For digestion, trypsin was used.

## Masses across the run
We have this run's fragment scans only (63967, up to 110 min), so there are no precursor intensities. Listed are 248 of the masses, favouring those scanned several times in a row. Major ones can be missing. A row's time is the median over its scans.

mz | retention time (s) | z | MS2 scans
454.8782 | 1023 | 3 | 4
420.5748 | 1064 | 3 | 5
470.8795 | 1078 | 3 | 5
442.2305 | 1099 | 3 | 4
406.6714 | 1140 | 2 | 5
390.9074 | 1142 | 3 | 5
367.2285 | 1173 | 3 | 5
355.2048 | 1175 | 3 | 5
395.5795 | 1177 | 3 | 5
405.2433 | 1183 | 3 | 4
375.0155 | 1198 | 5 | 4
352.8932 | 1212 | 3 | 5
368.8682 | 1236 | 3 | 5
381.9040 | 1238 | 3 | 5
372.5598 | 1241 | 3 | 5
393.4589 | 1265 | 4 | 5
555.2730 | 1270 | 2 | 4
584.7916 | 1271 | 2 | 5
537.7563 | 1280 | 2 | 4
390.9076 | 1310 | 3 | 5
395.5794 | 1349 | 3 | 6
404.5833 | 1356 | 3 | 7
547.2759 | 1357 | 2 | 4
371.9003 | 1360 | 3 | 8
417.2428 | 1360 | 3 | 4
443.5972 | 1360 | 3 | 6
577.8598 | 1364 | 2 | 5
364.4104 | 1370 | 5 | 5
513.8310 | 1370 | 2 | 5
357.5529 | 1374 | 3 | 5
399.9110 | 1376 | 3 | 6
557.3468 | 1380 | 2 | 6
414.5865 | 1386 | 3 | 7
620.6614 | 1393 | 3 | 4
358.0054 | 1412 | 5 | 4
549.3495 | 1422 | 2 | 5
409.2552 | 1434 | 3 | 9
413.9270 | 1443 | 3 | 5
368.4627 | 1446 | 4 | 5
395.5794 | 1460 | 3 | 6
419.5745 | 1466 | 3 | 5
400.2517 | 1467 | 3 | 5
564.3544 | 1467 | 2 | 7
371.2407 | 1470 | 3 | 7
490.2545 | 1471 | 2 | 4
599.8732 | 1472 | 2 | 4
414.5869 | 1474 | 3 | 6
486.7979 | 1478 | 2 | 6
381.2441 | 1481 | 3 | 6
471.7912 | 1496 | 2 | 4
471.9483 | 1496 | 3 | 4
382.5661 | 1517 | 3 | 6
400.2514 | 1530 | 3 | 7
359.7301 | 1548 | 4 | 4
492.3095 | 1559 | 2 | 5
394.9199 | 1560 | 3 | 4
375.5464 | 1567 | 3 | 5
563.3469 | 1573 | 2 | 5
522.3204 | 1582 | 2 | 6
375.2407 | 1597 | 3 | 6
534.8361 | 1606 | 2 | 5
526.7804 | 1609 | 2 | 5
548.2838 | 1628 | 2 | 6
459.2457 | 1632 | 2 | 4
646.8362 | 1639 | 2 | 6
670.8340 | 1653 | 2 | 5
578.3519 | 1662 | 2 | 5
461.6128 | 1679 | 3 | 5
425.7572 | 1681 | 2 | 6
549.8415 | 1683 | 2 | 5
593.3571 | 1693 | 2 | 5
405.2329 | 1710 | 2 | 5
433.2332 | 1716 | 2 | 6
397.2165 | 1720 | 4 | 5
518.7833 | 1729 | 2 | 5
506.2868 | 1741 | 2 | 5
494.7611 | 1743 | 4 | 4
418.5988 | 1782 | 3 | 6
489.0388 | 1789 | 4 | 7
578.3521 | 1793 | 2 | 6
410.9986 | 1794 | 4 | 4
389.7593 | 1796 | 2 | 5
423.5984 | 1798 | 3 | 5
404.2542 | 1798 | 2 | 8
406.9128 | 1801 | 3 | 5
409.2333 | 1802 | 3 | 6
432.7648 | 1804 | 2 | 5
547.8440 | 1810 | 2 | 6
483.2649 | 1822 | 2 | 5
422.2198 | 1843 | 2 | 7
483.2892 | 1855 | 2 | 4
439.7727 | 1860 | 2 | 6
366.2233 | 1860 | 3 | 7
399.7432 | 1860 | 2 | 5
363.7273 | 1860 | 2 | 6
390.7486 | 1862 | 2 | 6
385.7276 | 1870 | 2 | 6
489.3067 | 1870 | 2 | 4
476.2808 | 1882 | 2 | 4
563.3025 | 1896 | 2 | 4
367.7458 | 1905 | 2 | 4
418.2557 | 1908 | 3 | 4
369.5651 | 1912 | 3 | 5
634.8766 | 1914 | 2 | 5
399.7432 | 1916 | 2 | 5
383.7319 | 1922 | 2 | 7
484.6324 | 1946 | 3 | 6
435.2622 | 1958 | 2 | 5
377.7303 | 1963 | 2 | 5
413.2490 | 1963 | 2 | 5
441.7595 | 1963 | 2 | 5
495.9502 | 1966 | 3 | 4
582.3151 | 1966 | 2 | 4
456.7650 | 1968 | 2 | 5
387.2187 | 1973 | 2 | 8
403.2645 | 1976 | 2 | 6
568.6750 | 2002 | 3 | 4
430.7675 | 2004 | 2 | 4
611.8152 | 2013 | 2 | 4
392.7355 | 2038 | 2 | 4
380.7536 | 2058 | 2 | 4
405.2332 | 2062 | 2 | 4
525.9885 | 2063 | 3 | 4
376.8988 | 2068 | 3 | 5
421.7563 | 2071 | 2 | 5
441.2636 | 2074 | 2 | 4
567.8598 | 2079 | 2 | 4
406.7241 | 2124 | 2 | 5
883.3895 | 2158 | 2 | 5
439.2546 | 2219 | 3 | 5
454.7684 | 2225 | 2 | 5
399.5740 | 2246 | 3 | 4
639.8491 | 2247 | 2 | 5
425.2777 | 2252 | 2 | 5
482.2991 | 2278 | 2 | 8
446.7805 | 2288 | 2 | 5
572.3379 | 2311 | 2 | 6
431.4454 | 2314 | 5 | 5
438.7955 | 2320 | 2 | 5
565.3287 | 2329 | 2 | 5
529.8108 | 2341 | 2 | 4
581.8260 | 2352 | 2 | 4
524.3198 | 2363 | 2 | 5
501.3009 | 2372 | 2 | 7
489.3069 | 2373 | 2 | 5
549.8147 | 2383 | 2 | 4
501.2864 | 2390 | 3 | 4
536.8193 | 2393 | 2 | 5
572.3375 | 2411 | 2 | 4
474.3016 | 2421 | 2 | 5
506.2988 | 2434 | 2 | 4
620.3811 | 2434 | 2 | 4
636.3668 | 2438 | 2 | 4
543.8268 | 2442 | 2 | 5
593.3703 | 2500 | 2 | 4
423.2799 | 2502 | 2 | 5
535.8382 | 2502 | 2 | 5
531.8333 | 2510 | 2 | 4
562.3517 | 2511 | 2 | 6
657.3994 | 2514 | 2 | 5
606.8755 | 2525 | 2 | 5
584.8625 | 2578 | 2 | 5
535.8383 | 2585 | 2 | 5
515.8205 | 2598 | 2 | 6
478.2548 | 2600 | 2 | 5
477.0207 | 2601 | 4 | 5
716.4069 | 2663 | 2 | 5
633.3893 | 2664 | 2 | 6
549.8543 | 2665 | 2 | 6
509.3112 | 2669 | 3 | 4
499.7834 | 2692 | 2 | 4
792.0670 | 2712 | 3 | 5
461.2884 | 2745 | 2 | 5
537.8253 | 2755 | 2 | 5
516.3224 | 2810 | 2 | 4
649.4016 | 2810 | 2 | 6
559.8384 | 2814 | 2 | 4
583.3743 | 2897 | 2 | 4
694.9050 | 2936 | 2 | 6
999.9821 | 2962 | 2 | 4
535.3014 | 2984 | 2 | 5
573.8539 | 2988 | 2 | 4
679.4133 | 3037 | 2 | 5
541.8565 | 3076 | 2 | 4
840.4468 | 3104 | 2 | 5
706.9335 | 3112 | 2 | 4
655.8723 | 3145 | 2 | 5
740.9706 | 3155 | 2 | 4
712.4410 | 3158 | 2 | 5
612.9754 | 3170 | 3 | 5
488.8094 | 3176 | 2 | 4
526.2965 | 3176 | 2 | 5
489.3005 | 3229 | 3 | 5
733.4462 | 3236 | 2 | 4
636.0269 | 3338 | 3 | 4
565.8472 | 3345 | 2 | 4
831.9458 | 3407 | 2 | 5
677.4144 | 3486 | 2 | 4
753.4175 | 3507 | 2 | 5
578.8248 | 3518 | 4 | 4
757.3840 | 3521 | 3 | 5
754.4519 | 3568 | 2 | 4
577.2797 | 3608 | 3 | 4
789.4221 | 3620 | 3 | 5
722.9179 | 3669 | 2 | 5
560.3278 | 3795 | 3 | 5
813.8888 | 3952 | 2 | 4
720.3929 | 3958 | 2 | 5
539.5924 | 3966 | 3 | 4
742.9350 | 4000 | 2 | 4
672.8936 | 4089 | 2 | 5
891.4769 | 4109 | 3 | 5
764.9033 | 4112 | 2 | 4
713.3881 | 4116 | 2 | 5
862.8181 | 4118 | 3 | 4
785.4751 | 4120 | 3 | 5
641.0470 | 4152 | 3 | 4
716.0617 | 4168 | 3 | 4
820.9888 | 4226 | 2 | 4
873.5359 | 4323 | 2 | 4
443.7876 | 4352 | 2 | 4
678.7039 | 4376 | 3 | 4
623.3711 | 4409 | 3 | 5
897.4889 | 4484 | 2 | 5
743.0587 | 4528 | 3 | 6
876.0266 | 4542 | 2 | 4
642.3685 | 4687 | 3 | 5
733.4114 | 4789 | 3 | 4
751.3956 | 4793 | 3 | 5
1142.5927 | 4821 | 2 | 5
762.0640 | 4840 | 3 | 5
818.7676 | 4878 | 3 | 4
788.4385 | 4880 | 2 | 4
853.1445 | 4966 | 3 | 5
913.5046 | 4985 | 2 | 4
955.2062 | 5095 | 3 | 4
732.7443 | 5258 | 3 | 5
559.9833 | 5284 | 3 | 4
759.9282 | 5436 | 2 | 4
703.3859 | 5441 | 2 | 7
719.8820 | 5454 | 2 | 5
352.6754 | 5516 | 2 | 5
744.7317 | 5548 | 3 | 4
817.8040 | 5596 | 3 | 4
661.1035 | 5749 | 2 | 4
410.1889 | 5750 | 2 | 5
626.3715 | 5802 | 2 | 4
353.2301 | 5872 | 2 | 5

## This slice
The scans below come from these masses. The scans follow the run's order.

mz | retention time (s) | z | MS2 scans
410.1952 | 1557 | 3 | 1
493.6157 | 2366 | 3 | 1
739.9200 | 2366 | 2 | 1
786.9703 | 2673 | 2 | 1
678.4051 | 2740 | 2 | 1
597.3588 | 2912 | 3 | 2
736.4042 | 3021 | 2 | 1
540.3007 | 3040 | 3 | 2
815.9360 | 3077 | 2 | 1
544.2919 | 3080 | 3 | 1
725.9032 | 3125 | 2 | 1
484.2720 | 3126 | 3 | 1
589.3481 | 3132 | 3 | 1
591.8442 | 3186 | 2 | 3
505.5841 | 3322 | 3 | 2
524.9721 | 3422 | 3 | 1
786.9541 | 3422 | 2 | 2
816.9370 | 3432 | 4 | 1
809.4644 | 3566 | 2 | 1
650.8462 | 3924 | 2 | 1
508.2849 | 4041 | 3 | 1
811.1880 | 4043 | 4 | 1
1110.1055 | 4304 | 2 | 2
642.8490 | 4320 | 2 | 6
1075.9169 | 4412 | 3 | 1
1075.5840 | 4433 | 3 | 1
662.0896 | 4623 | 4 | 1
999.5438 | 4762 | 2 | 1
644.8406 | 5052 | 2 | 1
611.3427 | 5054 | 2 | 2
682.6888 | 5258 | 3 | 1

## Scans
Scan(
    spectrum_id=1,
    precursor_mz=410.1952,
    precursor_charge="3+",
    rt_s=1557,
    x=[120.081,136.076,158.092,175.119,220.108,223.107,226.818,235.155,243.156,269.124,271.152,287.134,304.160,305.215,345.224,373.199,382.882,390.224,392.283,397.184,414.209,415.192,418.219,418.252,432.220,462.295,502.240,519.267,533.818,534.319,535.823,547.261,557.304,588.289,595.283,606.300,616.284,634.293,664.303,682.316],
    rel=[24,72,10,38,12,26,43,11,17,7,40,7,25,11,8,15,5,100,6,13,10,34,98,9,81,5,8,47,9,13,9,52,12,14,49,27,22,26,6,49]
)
Best hit: no confident match

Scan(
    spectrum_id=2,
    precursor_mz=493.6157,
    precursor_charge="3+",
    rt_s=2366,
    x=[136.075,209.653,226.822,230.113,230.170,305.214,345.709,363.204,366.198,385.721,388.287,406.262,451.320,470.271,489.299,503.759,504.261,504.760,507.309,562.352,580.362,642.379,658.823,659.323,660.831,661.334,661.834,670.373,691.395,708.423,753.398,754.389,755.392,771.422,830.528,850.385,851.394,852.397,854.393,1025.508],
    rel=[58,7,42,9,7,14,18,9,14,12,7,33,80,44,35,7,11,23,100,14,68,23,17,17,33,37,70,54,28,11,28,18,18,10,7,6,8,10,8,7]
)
Best hit: [+304.2071]-TTYTQEK[+304.2071]
How sure: almost certain
Could also be: n/a
Fragment assignments: 136.075 [imm(Y)], 230.113 [internal TQ], 305.214 [tag ion], 345.709 [y3-H2O++], 406.262 [b1], 451.320 [y1], 489.299 [b2-H2O], 507.309 [b2], 562.352 [y2-H2O], 580.362 [y2], 642.379 [a3], 670.373 [b3], 691.395 [y3-NH3], 708.423 [y3], 771.422 [b4]

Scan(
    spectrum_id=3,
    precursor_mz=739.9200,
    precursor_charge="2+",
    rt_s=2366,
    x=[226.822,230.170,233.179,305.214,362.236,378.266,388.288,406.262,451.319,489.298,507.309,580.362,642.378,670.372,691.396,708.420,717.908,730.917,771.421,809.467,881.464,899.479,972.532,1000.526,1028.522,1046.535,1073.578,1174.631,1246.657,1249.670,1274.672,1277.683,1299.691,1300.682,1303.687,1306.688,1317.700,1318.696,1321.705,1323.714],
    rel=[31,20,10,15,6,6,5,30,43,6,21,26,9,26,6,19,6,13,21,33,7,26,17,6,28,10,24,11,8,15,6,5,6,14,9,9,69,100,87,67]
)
Same neutral mass as scan 2, in a different charge state and at about the same time. Recurring here: scan 2's b1, b2, b3, b4, y1, y2 and y3.
Best hit: [+304.2071]-TTYTQEK[+304.2071]
How sure: almost certain
Could also be: n/a
Fragment assignments: 305.214 [tag ion], 378.266 [a1], 406.262 [b1], 451.319 [y1], 489.298 [b2-H2O], 507.309 [b2], 580.362 [y2], 642.378 [a3], 670.372 [b3], 691.396 [y3-NH3], 708.420 [y3], 730.917 [prec-H2O++], 771.421 [b4], 809.467 [y4], 881.464 [b5-H2O], 899.479 [b5], 972.532 [y5], 1000.526 [a6], 1028.522 [b6], 1073.578 [y6]

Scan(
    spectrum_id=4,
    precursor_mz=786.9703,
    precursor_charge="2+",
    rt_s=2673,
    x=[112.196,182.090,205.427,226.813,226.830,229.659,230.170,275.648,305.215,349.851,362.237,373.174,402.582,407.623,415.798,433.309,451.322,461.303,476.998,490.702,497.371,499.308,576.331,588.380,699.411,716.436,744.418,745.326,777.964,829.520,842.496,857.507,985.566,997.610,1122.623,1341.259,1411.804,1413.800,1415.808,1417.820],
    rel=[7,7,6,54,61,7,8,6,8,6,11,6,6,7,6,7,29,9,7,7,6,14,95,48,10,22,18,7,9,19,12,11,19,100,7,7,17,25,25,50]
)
Best hit: [+304.2071]-GVDPALQHK[+304.2071]
How sure: almost certain
Could also be: n/a
Fragment assignments: 305.215 [tag ion], 362.237 [b1], 433.309 [a2], 451.322 [y1], 461.303 [b2], 499.308 [y6++], 576.331 [b3], 588.380 [y2], 699.411 [y3-NH3], 716.436 [y3], 744.418 [b5], 777.964 [prec-H2O++], 829.520 [y4], 857.507 [b6], 985.566 [b7], 997.610 [y6], 1122.623 [b8]

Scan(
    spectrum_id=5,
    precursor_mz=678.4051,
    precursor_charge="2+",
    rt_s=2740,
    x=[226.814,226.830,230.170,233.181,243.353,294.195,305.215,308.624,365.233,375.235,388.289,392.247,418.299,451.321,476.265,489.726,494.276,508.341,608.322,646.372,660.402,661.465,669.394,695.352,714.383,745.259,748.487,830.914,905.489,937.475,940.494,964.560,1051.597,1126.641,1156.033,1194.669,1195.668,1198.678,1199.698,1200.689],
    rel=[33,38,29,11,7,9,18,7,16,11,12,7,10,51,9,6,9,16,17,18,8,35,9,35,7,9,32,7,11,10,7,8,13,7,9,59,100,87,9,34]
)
Best hit: [+304.2071]-SSESPLK[+304.2071]
How sure: highly likely
Could also be: n/a
Fragment assignments: 305.215 [tag ion], 392.247 [b1], 451.321 [y1], 608.322 [b3], 661.465 [y3], 669.394 [prec-H2O++], 695.352 [b4], 748.487 [y4], 905.489 [b6], 964.560 [y6]

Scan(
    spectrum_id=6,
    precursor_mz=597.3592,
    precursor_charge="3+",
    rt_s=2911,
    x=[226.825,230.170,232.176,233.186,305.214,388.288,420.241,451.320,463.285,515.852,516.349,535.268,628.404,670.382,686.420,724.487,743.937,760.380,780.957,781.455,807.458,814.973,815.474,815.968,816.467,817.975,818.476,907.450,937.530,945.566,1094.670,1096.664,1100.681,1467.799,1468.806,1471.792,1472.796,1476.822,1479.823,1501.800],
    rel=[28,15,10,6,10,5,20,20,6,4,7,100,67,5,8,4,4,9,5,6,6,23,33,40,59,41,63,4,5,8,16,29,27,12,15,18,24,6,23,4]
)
Best hit: [+304.2071]-DDPQFK[+304.2071]K[+304.2071]
How sure: almost certain
Could also be: n/a
Fragment assignments: 305.214 [tag ion], 420.241 [b1], 451.320 [y1], 515.852 [y3++], 535.268 [b2], 628.404 [y5++], 670.382 [b6++], 760.380 [b4], 907.450 [b5]

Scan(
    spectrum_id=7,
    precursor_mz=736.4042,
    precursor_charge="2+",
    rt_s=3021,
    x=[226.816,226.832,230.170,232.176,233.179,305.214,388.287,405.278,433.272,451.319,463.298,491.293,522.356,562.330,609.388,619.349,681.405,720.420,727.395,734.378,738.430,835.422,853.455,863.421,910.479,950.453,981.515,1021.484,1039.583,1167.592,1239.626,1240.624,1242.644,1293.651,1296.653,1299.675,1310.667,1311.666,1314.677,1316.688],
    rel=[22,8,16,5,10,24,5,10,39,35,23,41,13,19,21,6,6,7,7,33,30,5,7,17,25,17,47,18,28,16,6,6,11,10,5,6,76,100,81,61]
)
Best hit: [+304.2071]-WAGDESAK[+304.2071]
How sure: almost certain
Could also be: n/a
Fragment assignments: 305.214 [tag ion], 451.319 [y1], 463.298 [a1], 491.293 [b1], 522.356 [y2], 562.330 [b2], 609.388 [y3], 619.349 [b3], 720.420 [y4-H2O], 727.395 [prec-H2O++], 734.378 [b4], 738.430 [y4], 835.422 [a5], 853.455 [y5], 863.421 [b5], 910.479 [y6], 950.453 [b6], 981.515 [y7], 1021.484 [b7]

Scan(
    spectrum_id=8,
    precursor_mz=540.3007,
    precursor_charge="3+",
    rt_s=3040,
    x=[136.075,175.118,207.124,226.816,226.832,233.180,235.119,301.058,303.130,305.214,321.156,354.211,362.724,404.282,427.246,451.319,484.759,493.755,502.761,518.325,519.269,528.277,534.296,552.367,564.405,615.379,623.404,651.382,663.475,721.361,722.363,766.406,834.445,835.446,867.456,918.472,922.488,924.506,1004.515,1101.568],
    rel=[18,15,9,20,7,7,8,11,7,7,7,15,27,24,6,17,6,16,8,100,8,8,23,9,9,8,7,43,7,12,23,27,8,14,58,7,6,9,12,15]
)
Best hit: [+304.2071]-VNPHTN[+0.9840]SLIYR
How sure: almost certain
Could also be: n/a
Fragment assignments: 136.075 [imm(Y)], 175.118 [y1], 207.124 [internal PH-CO], 235.119 [internal PH], 305.214 [tag ion], 321.156 [y2-NH3], 404.282 [b1], 427.246 [b5++], 484.759 [b6++], 493.755 [y8-H2O++], 502.761 [y8++], 518.325 [b2], 519.269 [b7-H2O++], 528.277 [b7++], 534.296 [prec-H2O+++], 615.379 [b3], 651.382 [y5], 766.406 [y6], 867.456 [y7], 1004.515 [y8], 1101.568 [y9]

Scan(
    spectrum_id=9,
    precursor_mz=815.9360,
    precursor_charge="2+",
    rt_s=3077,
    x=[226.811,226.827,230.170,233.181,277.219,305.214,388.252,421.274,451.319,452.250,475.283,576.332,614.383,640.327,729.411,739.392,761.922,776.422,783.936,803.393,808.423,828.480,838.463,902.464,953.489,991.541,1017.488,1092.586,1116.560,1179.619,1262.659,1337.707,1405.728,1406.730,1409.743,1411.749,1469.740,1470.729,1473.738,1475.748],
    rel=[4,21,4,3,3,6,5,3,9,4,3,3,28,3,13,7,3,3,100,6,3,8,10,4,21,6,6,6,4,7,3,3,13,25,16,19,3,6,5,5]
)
Best hit: [+304.2071]-M[+15.9949]STYVDYK[+304.2071]
How sure: almost certain
Could also be: n/a
Fragment assignments: 305.214 [tag ion], 451.319 [y1], 452.250 [b1], 475.283 [b2-CH4SO], 576.332 [b3-CH4SO], 614.383 [y2], 640.327 [b3], 729.411 [y3], 739.392 [b4-CH4SO], 783.936 [prec-CH4SO++], 803.393 [b4], 828.480 [y4], 838.463 [b5-CH4SO], 902.464 [b5], 953.489 [b6-CH4SO], 991.541 [y5], 1017.488 [b6], 1092.586 [y6], 1116.560 [b7-CH4SO], 1179.619 [y7]

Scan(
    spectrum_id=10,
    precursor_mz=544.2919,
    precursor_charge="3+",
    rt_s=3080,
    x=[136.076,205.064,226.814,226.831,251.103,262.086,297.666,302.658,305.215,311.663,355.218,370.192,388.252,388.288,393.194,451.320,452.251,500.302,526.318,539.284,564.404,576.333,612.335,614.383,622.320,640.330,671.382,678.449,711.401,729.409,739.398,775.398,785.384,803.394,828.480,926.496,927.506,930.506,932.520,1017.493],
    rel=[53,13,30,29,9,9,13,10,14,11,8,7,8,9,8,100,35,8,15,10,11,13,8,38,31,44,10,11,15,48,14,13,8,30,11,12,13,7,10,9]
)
The same neutral mass as scan 9, in a different charge state and at about the same time. Shared peaks include that scan's b1, b3, b4, b6, y1, y2, y3 and y4.
Best hit: [+304.2071]-M[+15.9949]STYVDYK[+304.2071]
How sure: almost certain
Could also be: n/a
Fragment assignments: 136.076 [imm(Y)], 305.215 [tag ion], 451.320 [y1], 452.251 [b1], 539.284 [b2], 576.333 [b3-CH4SO], 612.335 [a3], 614.383 [y2], 622.320 [b3-H2O], 640.330 [b3], 711.401 [y3-H2O], 729.409 [y3], 739.398 [b4-CH4SO], 775.398 [a4], 785.384 [b4-H2O], 803.394 [b4], 828.480 [y4], 1017.493 [b6]

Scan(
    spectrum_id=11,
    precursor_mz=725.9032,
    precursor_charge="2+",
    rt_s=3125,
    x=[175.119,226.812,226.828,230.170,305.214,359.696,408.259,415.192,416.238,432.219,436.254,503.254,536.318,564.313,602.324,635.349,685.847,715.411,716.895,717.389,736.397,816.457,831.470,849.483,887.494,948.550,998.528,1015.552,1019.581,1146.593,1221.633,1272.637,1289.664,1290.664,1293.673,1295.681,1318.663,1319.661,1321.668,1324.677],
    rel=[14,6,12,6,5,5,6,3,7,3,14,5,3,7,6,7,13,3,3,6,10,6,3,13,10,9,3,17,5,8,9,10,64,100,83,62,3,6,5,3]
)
Best hit: [+304.2071]-MQATLVAQER
How sure: almost certain
Could also be: n/a
Fragment assignments: 175.119 [y1], 305.214 [tag ion], 408.259 [a1], 415.192 [y3-NH3], 432.219 [y3], 436.254 [b1], 503.254 [y4], 536.318 [a2], 564.313 [b2], 602.324 [y5], 635.349 [b3], 715.411 [y6], 716.895 [prec-H2O++], 717.389 [prec-NH3++], 736.397 [b4], 816.457 [y7], 831.470 [b5-H2O], 849.483 [b5], 887.494 [y8], 948.550 [b6], 998.528 [y9-NH3], 1015.552 [y9], 1019.581 [b7]

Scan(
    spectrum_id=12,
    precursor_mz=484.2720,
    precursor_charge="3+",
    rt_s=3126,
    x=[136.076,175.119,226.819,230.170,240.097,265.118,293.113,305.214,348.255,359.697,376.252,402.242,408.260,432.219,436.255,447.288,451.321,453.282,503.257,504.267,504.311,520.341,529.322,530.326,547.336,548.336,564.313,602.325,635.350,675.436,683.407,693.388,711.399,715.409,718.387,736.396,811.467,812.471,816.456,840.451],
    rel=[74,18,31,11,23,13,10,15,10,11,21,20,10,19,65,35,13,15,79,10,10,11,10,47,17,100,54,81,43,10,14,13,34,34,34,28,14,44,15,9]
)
The same neutral mass as scan 11, in a different charge state and at about the same time. The peaks in common include scan 11's b3, b4, y1, y3, y4, y5, y6 and y7.
Best hit: [+304.2071]-MQATLVAQER
How sure: almost certain
Could also be: n/a
Fragment assignments: 175.119 [y1], 305.214 [tag ion], 408.260 [a1], 432.219 [y3], 436.255 [b1], 503.257 [y4], 564.313 [b2], 602.325 [y5], 635.350 [b3], 715.409 [y6], 718.387 [b4-H2O], 736.396 [b4], 816.456 [y7]

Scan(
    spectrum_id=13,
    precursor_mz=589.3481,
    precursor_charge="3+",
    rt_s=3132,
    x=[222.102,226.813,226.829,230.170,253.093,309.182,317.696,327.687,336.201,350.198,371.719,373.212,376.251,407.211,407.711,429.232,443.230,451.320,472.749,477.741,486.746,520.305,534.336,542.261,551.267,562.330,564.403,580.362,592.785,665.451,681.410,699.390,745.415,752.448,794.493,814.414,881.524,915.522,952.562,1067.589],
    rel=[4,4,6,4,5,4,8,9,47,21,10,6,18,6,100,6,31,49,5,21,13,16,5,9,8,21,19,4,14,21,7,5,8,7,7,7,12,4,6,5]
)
Best hit: [+304.2071]-TNPQLGVATEK[+304.2071]
How sure: almost certain
Could also be: n/a
Fragment assignments: 451.320 [y1], 520.305 [b2], 580.362 [y2], 681.410 [y3], 745.415 [b4], 752.448 [y4], 915.522 [b6]
Likely interfering peptide: [+304.2071]-AWHDASETIK[+304.2071] (3+), giving 562.330 [b2], 564.403 [y2], 665.451 [y3], 699.390 [b3], 794.493 [y4], 814.414 [b4], 881.524 [y5], 952.562 [y6], 1067.589 [y7]

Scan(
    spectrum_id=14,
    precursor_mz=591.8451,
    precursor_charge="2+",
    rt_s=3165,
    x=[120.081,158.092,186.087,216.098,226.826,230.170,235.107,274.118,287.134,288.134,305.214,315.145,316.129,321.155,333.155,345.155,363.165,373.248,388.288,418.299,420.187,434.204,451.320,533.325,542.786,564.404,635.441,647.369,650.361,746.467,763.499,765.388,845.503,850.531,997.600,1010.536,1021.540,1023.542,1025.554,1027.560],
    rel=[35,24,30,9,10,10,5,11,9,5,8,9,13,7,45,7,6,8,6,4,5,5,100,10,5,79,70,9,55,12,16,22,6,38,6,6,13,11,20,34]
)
Best hit: NAFSQALK[+304.2071]
How sure: almost certain
Could also be: n/a
Fragment assignments: 120.081 [imm(F)], 158.092 [a2], 186.087 [b2], 216.098 [internal SQ], 235.107 [internal FS], 287.134 [internal SQA], 305.214 [tag ion], 315.145 [b3-H2O], 316.129 [b3-NH3], 333.155 [b3], 345.155 [internal FSQ-H2O], 363.165 [internal FSQ], 420.187 [b4], 434.204 [internal AFSQ], 451.320 [y1], 564.404 [y2], 635.441 [y3], 746.467 [y4-NH3], 763.499 [y4], 850.531 [y5], 997.600 [y6]

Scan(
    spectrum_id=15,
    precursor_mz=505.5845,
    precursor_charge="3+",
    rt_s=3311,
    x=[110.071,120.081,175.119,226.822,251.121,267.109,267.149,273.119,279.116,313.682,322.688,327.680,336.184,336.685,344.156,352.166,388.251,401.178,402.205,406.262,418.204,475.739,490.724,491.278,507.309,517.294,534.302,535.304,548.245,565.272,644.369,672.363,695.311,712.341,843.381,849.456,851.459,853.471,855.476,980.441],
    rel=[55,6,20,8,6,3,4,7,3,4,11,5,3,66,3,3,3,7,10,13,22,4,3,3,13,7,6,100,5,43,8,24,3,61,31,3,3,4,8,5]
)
Best hit: [+304.2071]-TEHMFFGADR
How sure: almost certain
Could also be: n/a
Fragment assignments: 110.071 [imm(H)], 120.081 [imm(F)], 175.119 [y1], 251.121 [internal MF-CO], 267.109 [internal EH], 273.119 [y2-NH3], 279.116 [internal MF], 327.680 [b3-H2O++], 336.685 [b3++], 344.156 [y3-NH3], 352.166 [internal FFG], 401.178 [y4-NH3], 402.205 [b4++], 406.262 [b1], 418.204 [y4], 475.739 [b5++], 490.724 [y8++], 507.309 [a2], 517.294 [b2-H2O], 535.304 [b2], 548.245 [y5-NH3], 565.272 [y5], 644.369 [a3], 672.363 [b3], 695.311 [y6-NH3], 712.341 [y6], 843.381 [y7], 980.441 [y8]

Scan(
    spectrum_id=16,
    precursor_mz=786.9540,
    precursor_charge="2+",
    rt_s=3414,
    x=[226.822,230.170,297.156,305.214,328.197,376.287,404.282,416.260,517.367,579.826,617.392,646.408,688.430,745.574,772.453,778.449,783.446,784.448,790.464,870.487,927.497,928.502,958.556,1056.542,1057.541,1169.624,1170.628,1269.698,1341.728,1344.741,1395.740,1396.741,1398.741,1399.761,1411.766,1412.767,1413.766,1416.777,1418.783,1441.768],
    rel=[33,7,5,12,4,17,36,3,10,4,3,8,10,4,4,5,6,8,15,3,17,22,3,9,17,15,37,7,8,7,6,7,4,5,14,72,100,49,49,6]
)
Best hit: [+304.2071]-VIEGSPAQAAGLR
How sure: almost certain
Could also be: n/a
Fragment assignments: 297.156 [internal PAQ], 305.214 [tag ion], 328.197 [y3-NH3], 376.287 [a1], 404.282 [b1], 416.260 [y4], 517.367 [b2], 646.408 [b3], 772.453 [b5-H2O], 778.449 [prec-NH3++], 783.446 [y8], 790.464 [b5], 870.487 [y9], 927.497 [y10], 958.556 [b7], 1056.542 [y11], 1169.624 [y12]

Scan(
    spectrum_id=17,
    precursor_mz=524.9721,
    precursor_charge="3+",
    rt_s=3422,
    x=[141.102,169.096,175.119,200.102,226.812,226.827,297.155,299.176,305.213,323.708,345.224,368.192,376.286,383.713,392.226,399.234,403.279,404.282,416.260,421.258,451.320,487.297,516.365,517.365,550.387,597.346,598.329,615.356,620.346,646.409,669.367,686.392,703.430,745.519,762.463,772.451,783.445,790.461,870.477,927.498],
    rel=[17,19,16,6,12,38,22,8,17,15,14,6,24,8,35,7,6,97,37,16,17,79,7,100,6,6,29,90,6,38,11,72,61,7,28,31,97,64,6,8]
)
Same neutral mass as scan 16, in a different charge state and at about the same time. The peaks in common include that scan's b1, b2, b3, b5, y4, y8, y9 and y10.
Best hit: [+304.2071]-VIEGSPAQAAGLR
How sure: almost certain
Could also be: n/a
Fragment assignments: 141.102 [internal PA-CO], 169.096 [internal PA], 175.119 [y1], 200.102 [internal AQ], 297.155 [internal PAQ], 305.213 [tag ion], 345.224 [y3], 368.192 [internal PAQA], 376.286 [a1], 383.713 [y8-NH3++], 392.226 [y8++], 399.234 [y4-NH3], 404.282 [b1], 416.260 [y4], 487.297 [y5], 517.365 [b2], 598.329 [y6-NH3], 615.356 [y6], 646.409 [b3], 669.367 [y7-NH3], 686.392 [y7], 703.430 [b4], 762.463 [a5], 772.451 [b5-H2O], 783.445 [y8], 790.461 [b5], 870.477 [y9], 927.498 [y10]

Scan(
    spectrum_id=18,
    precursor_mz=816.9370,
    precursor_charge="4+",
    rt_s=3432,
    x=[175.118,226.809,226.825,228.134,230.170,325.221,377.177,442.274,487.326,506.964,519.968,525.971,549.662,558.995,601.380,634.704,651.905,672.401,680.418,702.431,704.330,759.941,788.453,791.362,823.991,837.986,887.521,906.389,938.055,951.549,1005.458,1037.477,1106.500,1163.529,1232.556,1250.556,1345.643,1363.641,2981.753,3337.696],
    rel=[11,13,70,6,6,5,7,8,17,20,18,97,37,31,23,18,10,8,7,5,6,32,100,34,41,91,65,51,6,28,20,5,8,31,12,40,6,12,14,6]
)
Best hit: [+304.2071]-HVK[+304.2071]VETTDGVVQLSGTVDSQAQSDR
How sure: almost certain
Could also be: n/a
Fragment assignments: 175.118 [y1], 228.134 [internal VQ], 325.221 [b3+++], 377.177 [y3], 442.274 [b1], 487.326 [b3++], 506.964 [b8+++], 525.971 [b9+++], 558.995 [b10+++], 601.380 [b5++], 634.704 [b12+++], 651.905 [b6++], 672.401 [b13+++], 702.431 [b7++], 704.330 [y6], 759.941 [b8++], 788.453 [b9++], 791.362 [y7], 837.986 [b10++], 887.521 [b11++], 906.389 [y8], 951.549 [b12++], 1005.458 [y9], 1106.500 [y10], 1163.529 [y11], 1232.556 [y12-H2O], 1250.556 [y12], 1345.643 [y13-H2O], 1363.641 [y13]

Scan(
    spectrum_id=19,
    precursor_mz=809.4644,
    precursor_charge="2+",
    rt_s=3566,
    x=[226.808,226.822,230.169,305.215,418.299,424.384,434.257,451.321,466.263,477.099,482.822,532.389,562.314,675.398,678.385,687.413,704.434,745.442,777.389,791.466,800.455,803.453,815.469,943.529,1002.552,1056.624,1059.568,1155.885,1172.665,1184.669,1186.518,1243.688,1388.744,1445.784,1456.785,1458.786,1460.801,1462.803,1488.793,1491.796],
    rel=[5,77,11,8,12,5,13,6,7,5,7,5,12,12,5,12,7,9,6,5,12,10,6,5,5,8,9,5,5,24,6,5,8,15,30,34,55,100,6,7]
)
Best hit: [+304.2071]-EQLQQAGLALSR
How sure: almost certain
Could also be: n/a
Fragment assignments: 305.215 [tag ion], 434.257 [b1], 562.314 [b2], 675.398 [b3], 687.413 [y7], 800.455 [prec-H2O++], 803.453 [b4], 815.469 [y8], 943.529 [y9], 1002.552 [b6], 1056.624 [y10], 1059.568 [b7], 1172.665 [b8], 1184.669 [y11], 1243.688 [b9]

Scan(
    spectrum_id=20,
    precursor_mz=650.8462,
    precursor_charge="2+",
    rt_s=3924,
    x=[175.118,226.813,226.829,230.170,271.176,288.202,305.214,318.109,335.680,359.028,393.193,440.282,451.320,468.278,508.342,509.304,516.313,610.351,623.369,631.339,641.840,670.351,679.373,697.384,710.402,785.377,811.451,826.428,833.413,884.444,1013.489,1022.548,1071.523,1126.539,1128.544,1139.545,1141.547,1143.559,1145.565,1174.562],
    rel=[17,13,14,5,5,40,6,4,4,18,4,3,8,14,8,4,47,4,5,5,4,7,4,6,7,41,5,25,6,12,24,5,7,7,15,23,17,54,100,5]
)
Best hit: [+304.2071]-YW[+15.9949]DVELR
How sure: highly likely
Could also be: n/a
Fragment assignments: 175.118 [y1], 271.176 [y2-NH3], 288.202 [y2], 305.214 [tag ion], 440.282 [a1], 468.278 [b1], 516.313 [y4], 631.339 [y5], 641.840 [prec-H2O++], 670.351 [b2], 785.377 [b3], 833.413 [y6], 884.444 [b4], 1013.489 [b5]

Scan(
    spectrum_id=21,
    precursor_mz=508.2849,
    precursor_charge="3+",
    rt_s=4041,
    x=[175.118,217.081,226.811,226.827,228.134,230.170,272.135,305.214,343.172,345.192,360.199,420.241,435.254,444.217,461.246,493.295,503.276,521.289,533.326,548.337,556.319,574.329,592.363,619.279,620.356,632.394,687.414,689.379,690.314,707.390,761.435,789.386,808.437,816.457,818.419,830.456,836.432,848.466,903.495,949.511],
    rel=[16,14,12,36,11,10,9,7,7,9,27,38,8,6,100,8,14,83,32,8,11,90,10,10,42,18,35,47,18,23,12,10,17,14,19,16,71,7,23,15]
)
Best hit: [+304.2071]-DTVSELLTANR
How sure: almost certain
Could also be: n/a
Fragment assignments: 175.118 [y1], 217.081 [internal SE], 272.135 [y2-NH3], 305.214 [tag ion], 343.172 [y3-NH3], 360.199 [y3], 420.241 [b1], 444.217 [y4-NH3], 461.246 [y4], 493.295 [a2], 503.276 [b2-H2O], 521.289 [b2], 556.319 [y5-H2O], 574.329 [y5], 592.363 [a3], 620.356 [b3], 687.414 [y6], 689.379 [b4-H2O], 707.390 [b4], 808.437 [a5], 816.457 [y7], 818.419 [b5-H2O], 836.432 [b5], 903.495 [y8], 949.511 [b6]

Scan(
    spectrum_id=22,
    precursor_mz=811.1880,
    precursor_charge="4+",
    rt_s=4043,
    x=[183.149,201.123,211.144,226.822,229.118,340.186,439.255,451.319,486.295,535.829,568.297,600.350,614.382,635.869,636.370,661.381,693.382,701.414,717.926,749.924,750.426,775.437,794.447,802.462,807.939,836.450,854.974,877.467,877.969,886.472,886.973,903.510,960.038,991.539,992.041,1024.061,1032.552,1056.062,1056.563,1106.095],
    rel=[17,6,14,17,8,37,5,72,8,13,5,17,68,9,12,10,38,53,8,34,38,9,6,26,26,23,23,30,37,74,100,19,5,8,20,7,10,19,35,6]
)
Best hit: [+304.2071]-M[+15.9949]SK[+304.2071]VEADLN[+0.9840]GTPIEVETTSYK[+304.2071]
How sure: highly likely
Could also be: n/a
Fragment assignments: 183.149 [internal PI-CO], 201.123 [internal VE-CO], 211.144 [internal PI], 229.118 [internal VE], 340.186 [internal PIE], 439.255 [internal PIEV], 451.319 [y1], 486.295 [b3++], 535.829 [b4++], 568.297 [internal PIEVE], 600.350 [b5++], 614.382 [y2], 635.869 [b6++], 636.370 [b6++ isotope], 693.382 [b7++], 701.414 [y3], 749.924 [b8++], 750.426 [b8++ isotope], 802.462 [y4], 877.467 [b11-H2O++], 877.969 [b11-H2O++ isotope], 886.472 [b11++], 886.973 [b11++ isotope], 903.510 [y5], 991.539 [b13++], 1032.552 [y6], 1056.062 [b14++], 1056.563 [b14++ isotope]

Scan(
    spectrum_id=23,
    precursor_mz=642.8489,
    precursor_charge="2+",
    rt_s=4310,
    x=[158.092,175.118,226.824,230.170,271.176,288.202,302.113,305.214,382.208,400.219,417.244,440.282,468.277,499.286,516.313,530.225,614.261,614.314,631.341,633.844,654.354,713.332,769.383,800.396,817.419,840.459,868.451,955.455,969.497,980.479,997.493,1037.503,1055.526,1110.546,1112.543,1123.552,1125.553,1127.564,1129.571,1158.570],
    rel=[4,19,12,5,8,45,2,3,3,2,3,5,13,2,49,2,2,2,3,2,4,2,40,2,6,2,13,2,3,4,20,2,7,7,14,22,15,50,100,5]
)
Against scan 20, this peptide measures about 15.99 Da lighter. Shared peaks include that scan's b1, y1, y2, y4 and y5. Shifted by that mass: that scan's b2 to 654.354, b3 to 769.383, b4 to 868.451, b5 to 997.493, y6 to 817.419.
Best hit: [+304.2071]-YWDVELR
How sure: almost certain
Could also be: n/a
Fragment assignments: 158.092 [y1-NH3], 175.118 [y1], 271.176 [y2-NH3], 288.202 [y2], 302.113 [internal WD], 305.214 [tag ion], 400.219 [y3-NH3], 417.244 [y3], 440.282 [a1], 468.277 [b1], 499.286 [y4-NH3], 516.313 [y4], 530.225 [internal WDVE], 614.314 [y5-NH3], 631.341 [y5], 633.844 [prec-H2O++], 654.354 [b2], 769.383 [b3], 800.396 [y6-NH3], 817.419 [y6], 840.459 [a4], 868.451 [b4], 969.497 [a5], 997.493 [b5]

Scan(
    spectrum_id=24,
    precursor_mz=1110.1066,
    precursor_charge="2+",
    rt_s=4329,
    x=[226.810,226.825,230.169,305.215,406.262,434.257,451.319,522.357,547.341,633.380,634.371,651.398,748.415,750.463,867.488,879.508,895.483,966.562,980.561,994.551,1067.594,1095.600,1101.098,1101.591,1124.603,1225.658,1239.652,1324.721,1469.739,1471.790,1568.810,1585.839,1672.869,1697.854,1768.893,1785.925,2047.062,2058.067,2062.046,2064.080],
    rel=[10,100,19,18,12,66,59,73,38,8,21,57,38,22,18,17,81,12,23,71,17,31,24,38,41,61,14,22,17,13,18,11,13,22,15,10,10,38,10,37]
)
Best hit: [+304.2071]-ELSNFVTGSTEVEAK[+304.2071]
How sure: almost certain
Could also be: n/a
Fragment assignments: 305.215 [tag ion], 406.262 [a1], 434.257 [b1], 451.319 [y1], 522.357 [y2], 547.341 [b2], 634.371 [b3], 651.398 [y3], 748.415 [b4], 750.463 [y4], 867.488 [a5], 879.508 [y5], 895.483 [b5], 966.562 [a6], 980.561 [y6], 994.551 [b6], 1067.594 [y7], 1095.600 [b7], 1101.098 [prec-H2O++], 1101.591 [prec-NH3++], 1124.603 [y8], 1225.658 [y9], 1239.652 [b9], 1324.721 [y10], 1469.739 [b11], 1471.790 [y11], 1568.810 [b12], 1585.839 [y12], 1672.869 [y13], 1697.854 [b13], 1768.893 [b14]

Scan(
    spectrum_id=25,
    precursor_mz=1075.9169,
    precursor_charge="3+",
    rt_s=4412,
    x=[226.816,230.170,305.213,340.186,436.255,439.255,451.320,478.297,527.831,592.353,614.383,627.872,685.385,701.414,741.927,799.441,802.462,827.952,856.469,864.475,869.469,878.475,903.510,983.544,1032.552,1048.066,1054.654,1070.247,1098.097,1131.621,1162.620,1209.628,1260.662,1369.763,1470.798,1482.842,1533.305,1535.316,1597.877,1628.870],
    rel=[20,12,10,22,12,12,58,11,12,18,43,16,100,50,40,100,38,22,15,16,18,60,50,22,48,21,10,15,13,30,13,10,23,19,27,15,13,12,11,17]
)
Relative to scan 22, this peptide measures about 15.99 Da lighter. The peaks in common include that scan's y1, y2, y3, y4, y5 and y6. Shifted by that mass, divided by the ion's charge: scan 22's b3++ to 478.297, b4++ to 527.831, b5++ to 592.353, b6++ to 627.872, b7++ to 685.385.
Best hit: [+304.2071]-MSK[+304.2071]VEADLN[+0.9840]GTPIEVETTSYK[+304.2071]
How sure: almost certain
Could also be: n/a
Fragment assignments: 305.213 [tag ion], 340.186 [internal PIE], 436.255 [b1], 439.255 [internal PIEV], 451.320 [y1], 478.297 [b3++], 527.831 [b4++], 592.353 [b5++], 614.383 [y2], 627.872 [b6++], 685.385 [b7++], 701.414 [y3], 741.927 [b8++], 799.441 [b9++], 802.462 [y4], 827.952 [b10++], 869.469 [b11-H2O++], 878.475 [b11++], 903.510 [y5], 983.544 [b13++], 1032.552 [y6], 1048.066 [b14++], 1054.654 [b4], 1070.247 [prec-NH3+++], 1131.621 [y7], 1260.662 [y8], 1369.763 [b7], 1470.798 [y10], 1482.842 [b8], 1597.877 [b9], 1628.870 [y12]

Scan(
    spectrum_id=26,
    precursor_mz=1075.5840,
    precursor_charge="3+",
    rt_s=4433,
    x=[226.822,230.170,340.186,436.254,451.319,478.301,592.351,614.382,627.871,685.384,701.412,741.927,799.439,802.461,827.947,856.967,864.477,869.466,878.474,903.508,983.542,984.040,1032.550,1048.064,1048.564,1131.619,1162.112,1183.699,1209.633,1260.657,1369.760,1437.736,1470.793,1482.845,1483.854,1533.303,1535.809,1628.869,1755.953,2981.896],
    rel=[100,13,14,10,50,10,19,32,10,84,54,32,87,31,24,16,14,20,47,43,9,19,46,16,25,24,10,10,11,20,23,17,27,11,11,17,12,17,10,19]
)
Relative to scan 25, this peptide measures about 1.00 Da lighter. The peaks in common include scan 25's y3, y4, y5, y6, y7, y8, y10 and y12.
Best hit: [+304.2071]-MSK[+304.2071]VEADLNGTPIEVETTSYK[+304.2071]
How sure: almost certain
Could also be: n/a
Fragment assignments: 340.186 [internal PIE], 436.254 [b1], 451.319 [y1], 478.301 [b3++], 592.351 [b5++], 614.382 [y2], 627.871 [b6++], 685.384 [b7++], 701.412 [y3], 741.927 [b8++], 802.461 [y4], 869.466 [b11-NH3++], 903.508 [y5], 1032.550 [y6], 1131.619 [y7], 1183.699 [b5], 1260.657 [y8], 1369.760 [b7], 1470.793 [y10], 1482.845 [b8], 1483.854 [b8 isotope], 1628.869 [y12]

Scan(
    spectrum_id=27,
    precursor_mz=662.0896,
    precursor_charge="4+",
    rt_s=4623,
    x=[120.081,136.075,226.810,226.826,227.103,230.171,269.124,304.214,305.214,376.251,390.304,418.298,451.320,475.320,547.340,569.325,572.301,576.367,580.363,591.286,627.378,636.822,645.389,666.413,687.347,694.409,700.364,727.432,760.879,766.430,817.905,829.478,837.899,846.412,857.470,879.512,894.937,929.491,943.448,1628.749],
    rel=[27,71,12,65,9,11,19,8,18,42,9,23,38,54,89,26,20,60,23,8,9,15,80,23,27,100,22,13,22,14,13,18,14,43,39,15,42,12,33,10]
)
Best hit: [+304.2071]-IEFYPGNFTEYEEDRK[+304.2071]
How sure: almost certain
Could also be: n/a
Fragment assignments: 120.081 [imm(F)], 136.075 [imm(Y)], 269.124 [internal PGN], 304.214 [y2++], 305.214 [tag ion], 390.304 [a1], 418.298 [b1], 451.320 [y1], 547.340 [b2], 572.301 [y6++], 636.822 [y7++], 666.413 [a3], 687.347 [y8++], 694.409 [b3], 760.879 [y9++], 817.905 [y10++], 829.478 [a4], 837.899 [y11-NH3++], 846.412 [y11++], 857.470 [b4], 894.937 [y12++]

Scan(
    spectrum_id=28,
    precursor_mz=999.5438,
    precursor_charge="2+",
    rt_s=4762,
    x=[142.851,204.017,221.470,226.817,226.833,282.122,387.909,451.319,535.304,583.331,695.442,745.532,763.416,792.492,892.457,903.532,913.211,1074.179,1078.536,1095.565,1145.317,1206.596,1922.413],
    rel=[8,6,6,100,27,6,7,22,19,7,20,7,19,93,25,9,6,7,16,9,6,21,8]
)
Best hit: [+304.2071]-TEIDEWQPPFK[+304.2071]
How sure: almost certain
Could also be: n/a
Fragment assignments: 451.319 [y1], 535.304 [b2], 695.442 [y3], 763.416 [b4], 792.492 [y4], 892.457 [b5], 903.532 [y5-NH3], 1078.536 [b6], 1206.596 [b7]

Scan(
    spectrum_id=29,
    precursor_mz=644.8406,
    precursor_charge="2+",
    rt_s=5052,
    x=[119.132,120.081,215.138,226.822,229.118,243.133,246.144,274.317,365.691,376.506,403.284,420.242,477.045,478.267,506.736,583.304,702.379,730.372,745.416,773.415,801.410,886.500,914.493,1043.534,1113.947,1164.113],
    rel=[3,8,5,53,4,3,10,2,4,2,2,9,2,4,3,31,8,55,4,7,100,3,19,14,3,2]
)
Best hit: [+304.2071]-DYFAIELN
How sure: almost certain
Could also be: n/a
Fragment assignments: 120.081 [imm(F)], 215.138 [internal IE-CO], 229.118 [y2-NH3], 243.133 [internal IE], 246.144 [y2], 420.242 [b1], 583.304 [b2], 702.379 [a3], 730.372 [b3], 773.415 [a4], 801.410 [b4], 886.500 [a5], 914.493 [b5], 1043.534 [b6]

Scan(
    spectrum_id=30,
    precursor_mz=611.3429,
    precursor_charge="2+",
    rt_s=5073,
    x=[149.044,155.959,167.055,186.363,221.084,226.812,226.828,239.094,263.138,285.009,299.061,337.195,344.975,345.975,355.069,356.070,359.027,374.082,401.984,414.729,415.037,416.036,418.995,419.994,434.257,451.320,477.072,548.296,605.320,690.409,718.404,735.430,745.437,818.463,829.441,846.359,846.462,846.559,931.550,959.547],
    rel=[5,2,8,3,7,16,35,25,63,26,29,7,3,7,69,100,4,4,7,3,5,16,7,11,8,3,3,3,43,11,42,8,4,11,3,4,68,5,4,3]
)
Best hit: [+304.2071]-ENGLQIPF
How sure: almost certain
Could also be: n/a
Fragment assignments: 263.138 [y2], 434.257 [b1], 548.296 [b2], 605.320 [b3], 690.409 [a4], 718.404 [b4], 818.463 [a5], 829.441 [b5-NH3], 846.462 [b5], 931.550 [a6], 959.547 [b6]

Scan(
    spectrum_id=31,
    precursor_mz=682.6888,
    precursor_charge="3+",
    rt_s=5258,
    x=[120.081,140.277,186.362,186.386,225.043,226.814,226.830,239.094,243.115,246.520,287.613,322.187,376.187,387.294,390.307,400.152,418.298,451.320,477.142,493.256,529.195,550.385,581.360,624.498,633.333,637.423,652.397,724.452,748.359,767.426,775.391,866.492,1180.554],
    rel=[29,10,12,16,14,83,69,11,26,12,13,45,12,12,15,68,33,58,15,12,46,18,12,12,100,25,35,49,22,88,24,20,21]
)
Best hit: [+304.2071]-IYADVN[+0.9840]GFLDPVDFR
How sure: highly likely
Could also be: n/a
Fragment assignments: 120.081 [imm(F)], 322.187 [y2], 376.187 [internal FLD], 390.307 [a1], 418.298 [b1], 581.360 [b2], 633.333 [y5], 652.397 [b3], 748.359 [y6], 767.426 [b4], 866.492 [b5], 1180.554 [y10]

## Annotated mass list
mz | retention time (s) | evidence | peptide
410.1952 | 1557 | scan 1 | no label
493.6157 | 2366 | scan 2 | [+304.2071]-TTYTQEK[+304.2071]
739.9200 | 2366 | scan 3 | [+304.2071]-TTYTQEK[+304.2071]
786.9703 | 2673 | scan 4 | [+304.2071]-GVDPALQHK[+304.2071]
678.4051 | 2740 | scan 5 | [+304.2071]-SSESPLK[+304.2071]
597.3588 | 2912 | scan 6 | [+304.2071]-DDPQFK[+304.2071]K[+304.2071]
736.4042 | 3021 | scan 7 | [+304.2071]-WAGDESAK[+304.2071]
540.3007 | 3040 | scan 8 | [+304.2071]-VNPHTN[+0.9840]SLIYR
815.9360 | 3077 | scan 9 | [+304.2071]-M[+15.9949]STYVDYK[+304.2071]
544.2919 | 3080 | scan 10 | [+304.2071]-M[+15.9949]STYVDYK[+304.2071]
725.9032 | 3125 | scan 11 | [+304.2071]-MQATLVAQER
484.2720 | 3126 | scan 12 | [+304.2071]-MQATLVAQER
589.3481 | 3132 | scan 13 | [+304.2071]-TNPQLGVATEK[+304.2071]
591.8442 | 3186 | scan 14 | NAFSQALK[+304.2071]
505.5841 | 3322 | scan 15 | [+304.2071]-TEHMFFGADR
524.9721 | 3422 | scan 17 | [+304.2071]-VIEGSPAQAAGLR
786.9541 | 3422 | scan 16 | [+304.2071]-VIEGSPAQAAGLR
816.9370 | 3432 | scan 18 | [+304.2071]-HVK[+304.2071]VETTDGVVQLSGTVDSQAQSDR
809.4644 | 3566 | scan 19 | [+304.2071]-EQLQQAGLALSR
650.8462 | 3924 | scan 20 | [+304.2071]-YW[+15.9949]DVELR
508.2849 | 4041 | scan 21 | [+304.2071]-DTVSELLTANR
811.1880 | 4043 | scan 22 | [+304.2071]-M[+15.9949]SK[+304.2071]VEADLN[+0.9840]GTPIEVETTSYK[+304.2071]
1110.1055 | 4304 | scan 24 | [+304.2071]-ELSNFVTGSTEVEAK[+304.2071]
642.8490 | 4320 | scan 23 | [+304.2071]-YWDVELR
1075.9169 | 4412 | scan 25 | [+304.2071]-MSK[+304.2071]VEADLN[+0.9840]GTPIEVETTSYK[+304.2071]
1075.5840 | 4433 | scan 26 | [+304.2071]-MSK[+304.2071]VEADLNGTPIEVETTSYK[+304.2071]
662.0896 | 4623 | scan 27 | [+304.2071]-IEFYPGNFTEYEEDRK[+304.2071]
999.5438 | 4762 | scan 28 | [+304.2071]-TEIDEWQPPFK[+304.2071]
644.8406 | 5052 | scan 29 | [+304.2071]-DYFAIELN
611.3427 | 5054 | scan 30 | [+304.2071]-ENGLQIPF
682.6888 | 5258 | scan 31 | [+304.2071]-IYADVN[+0.9840]GFLDPVDFR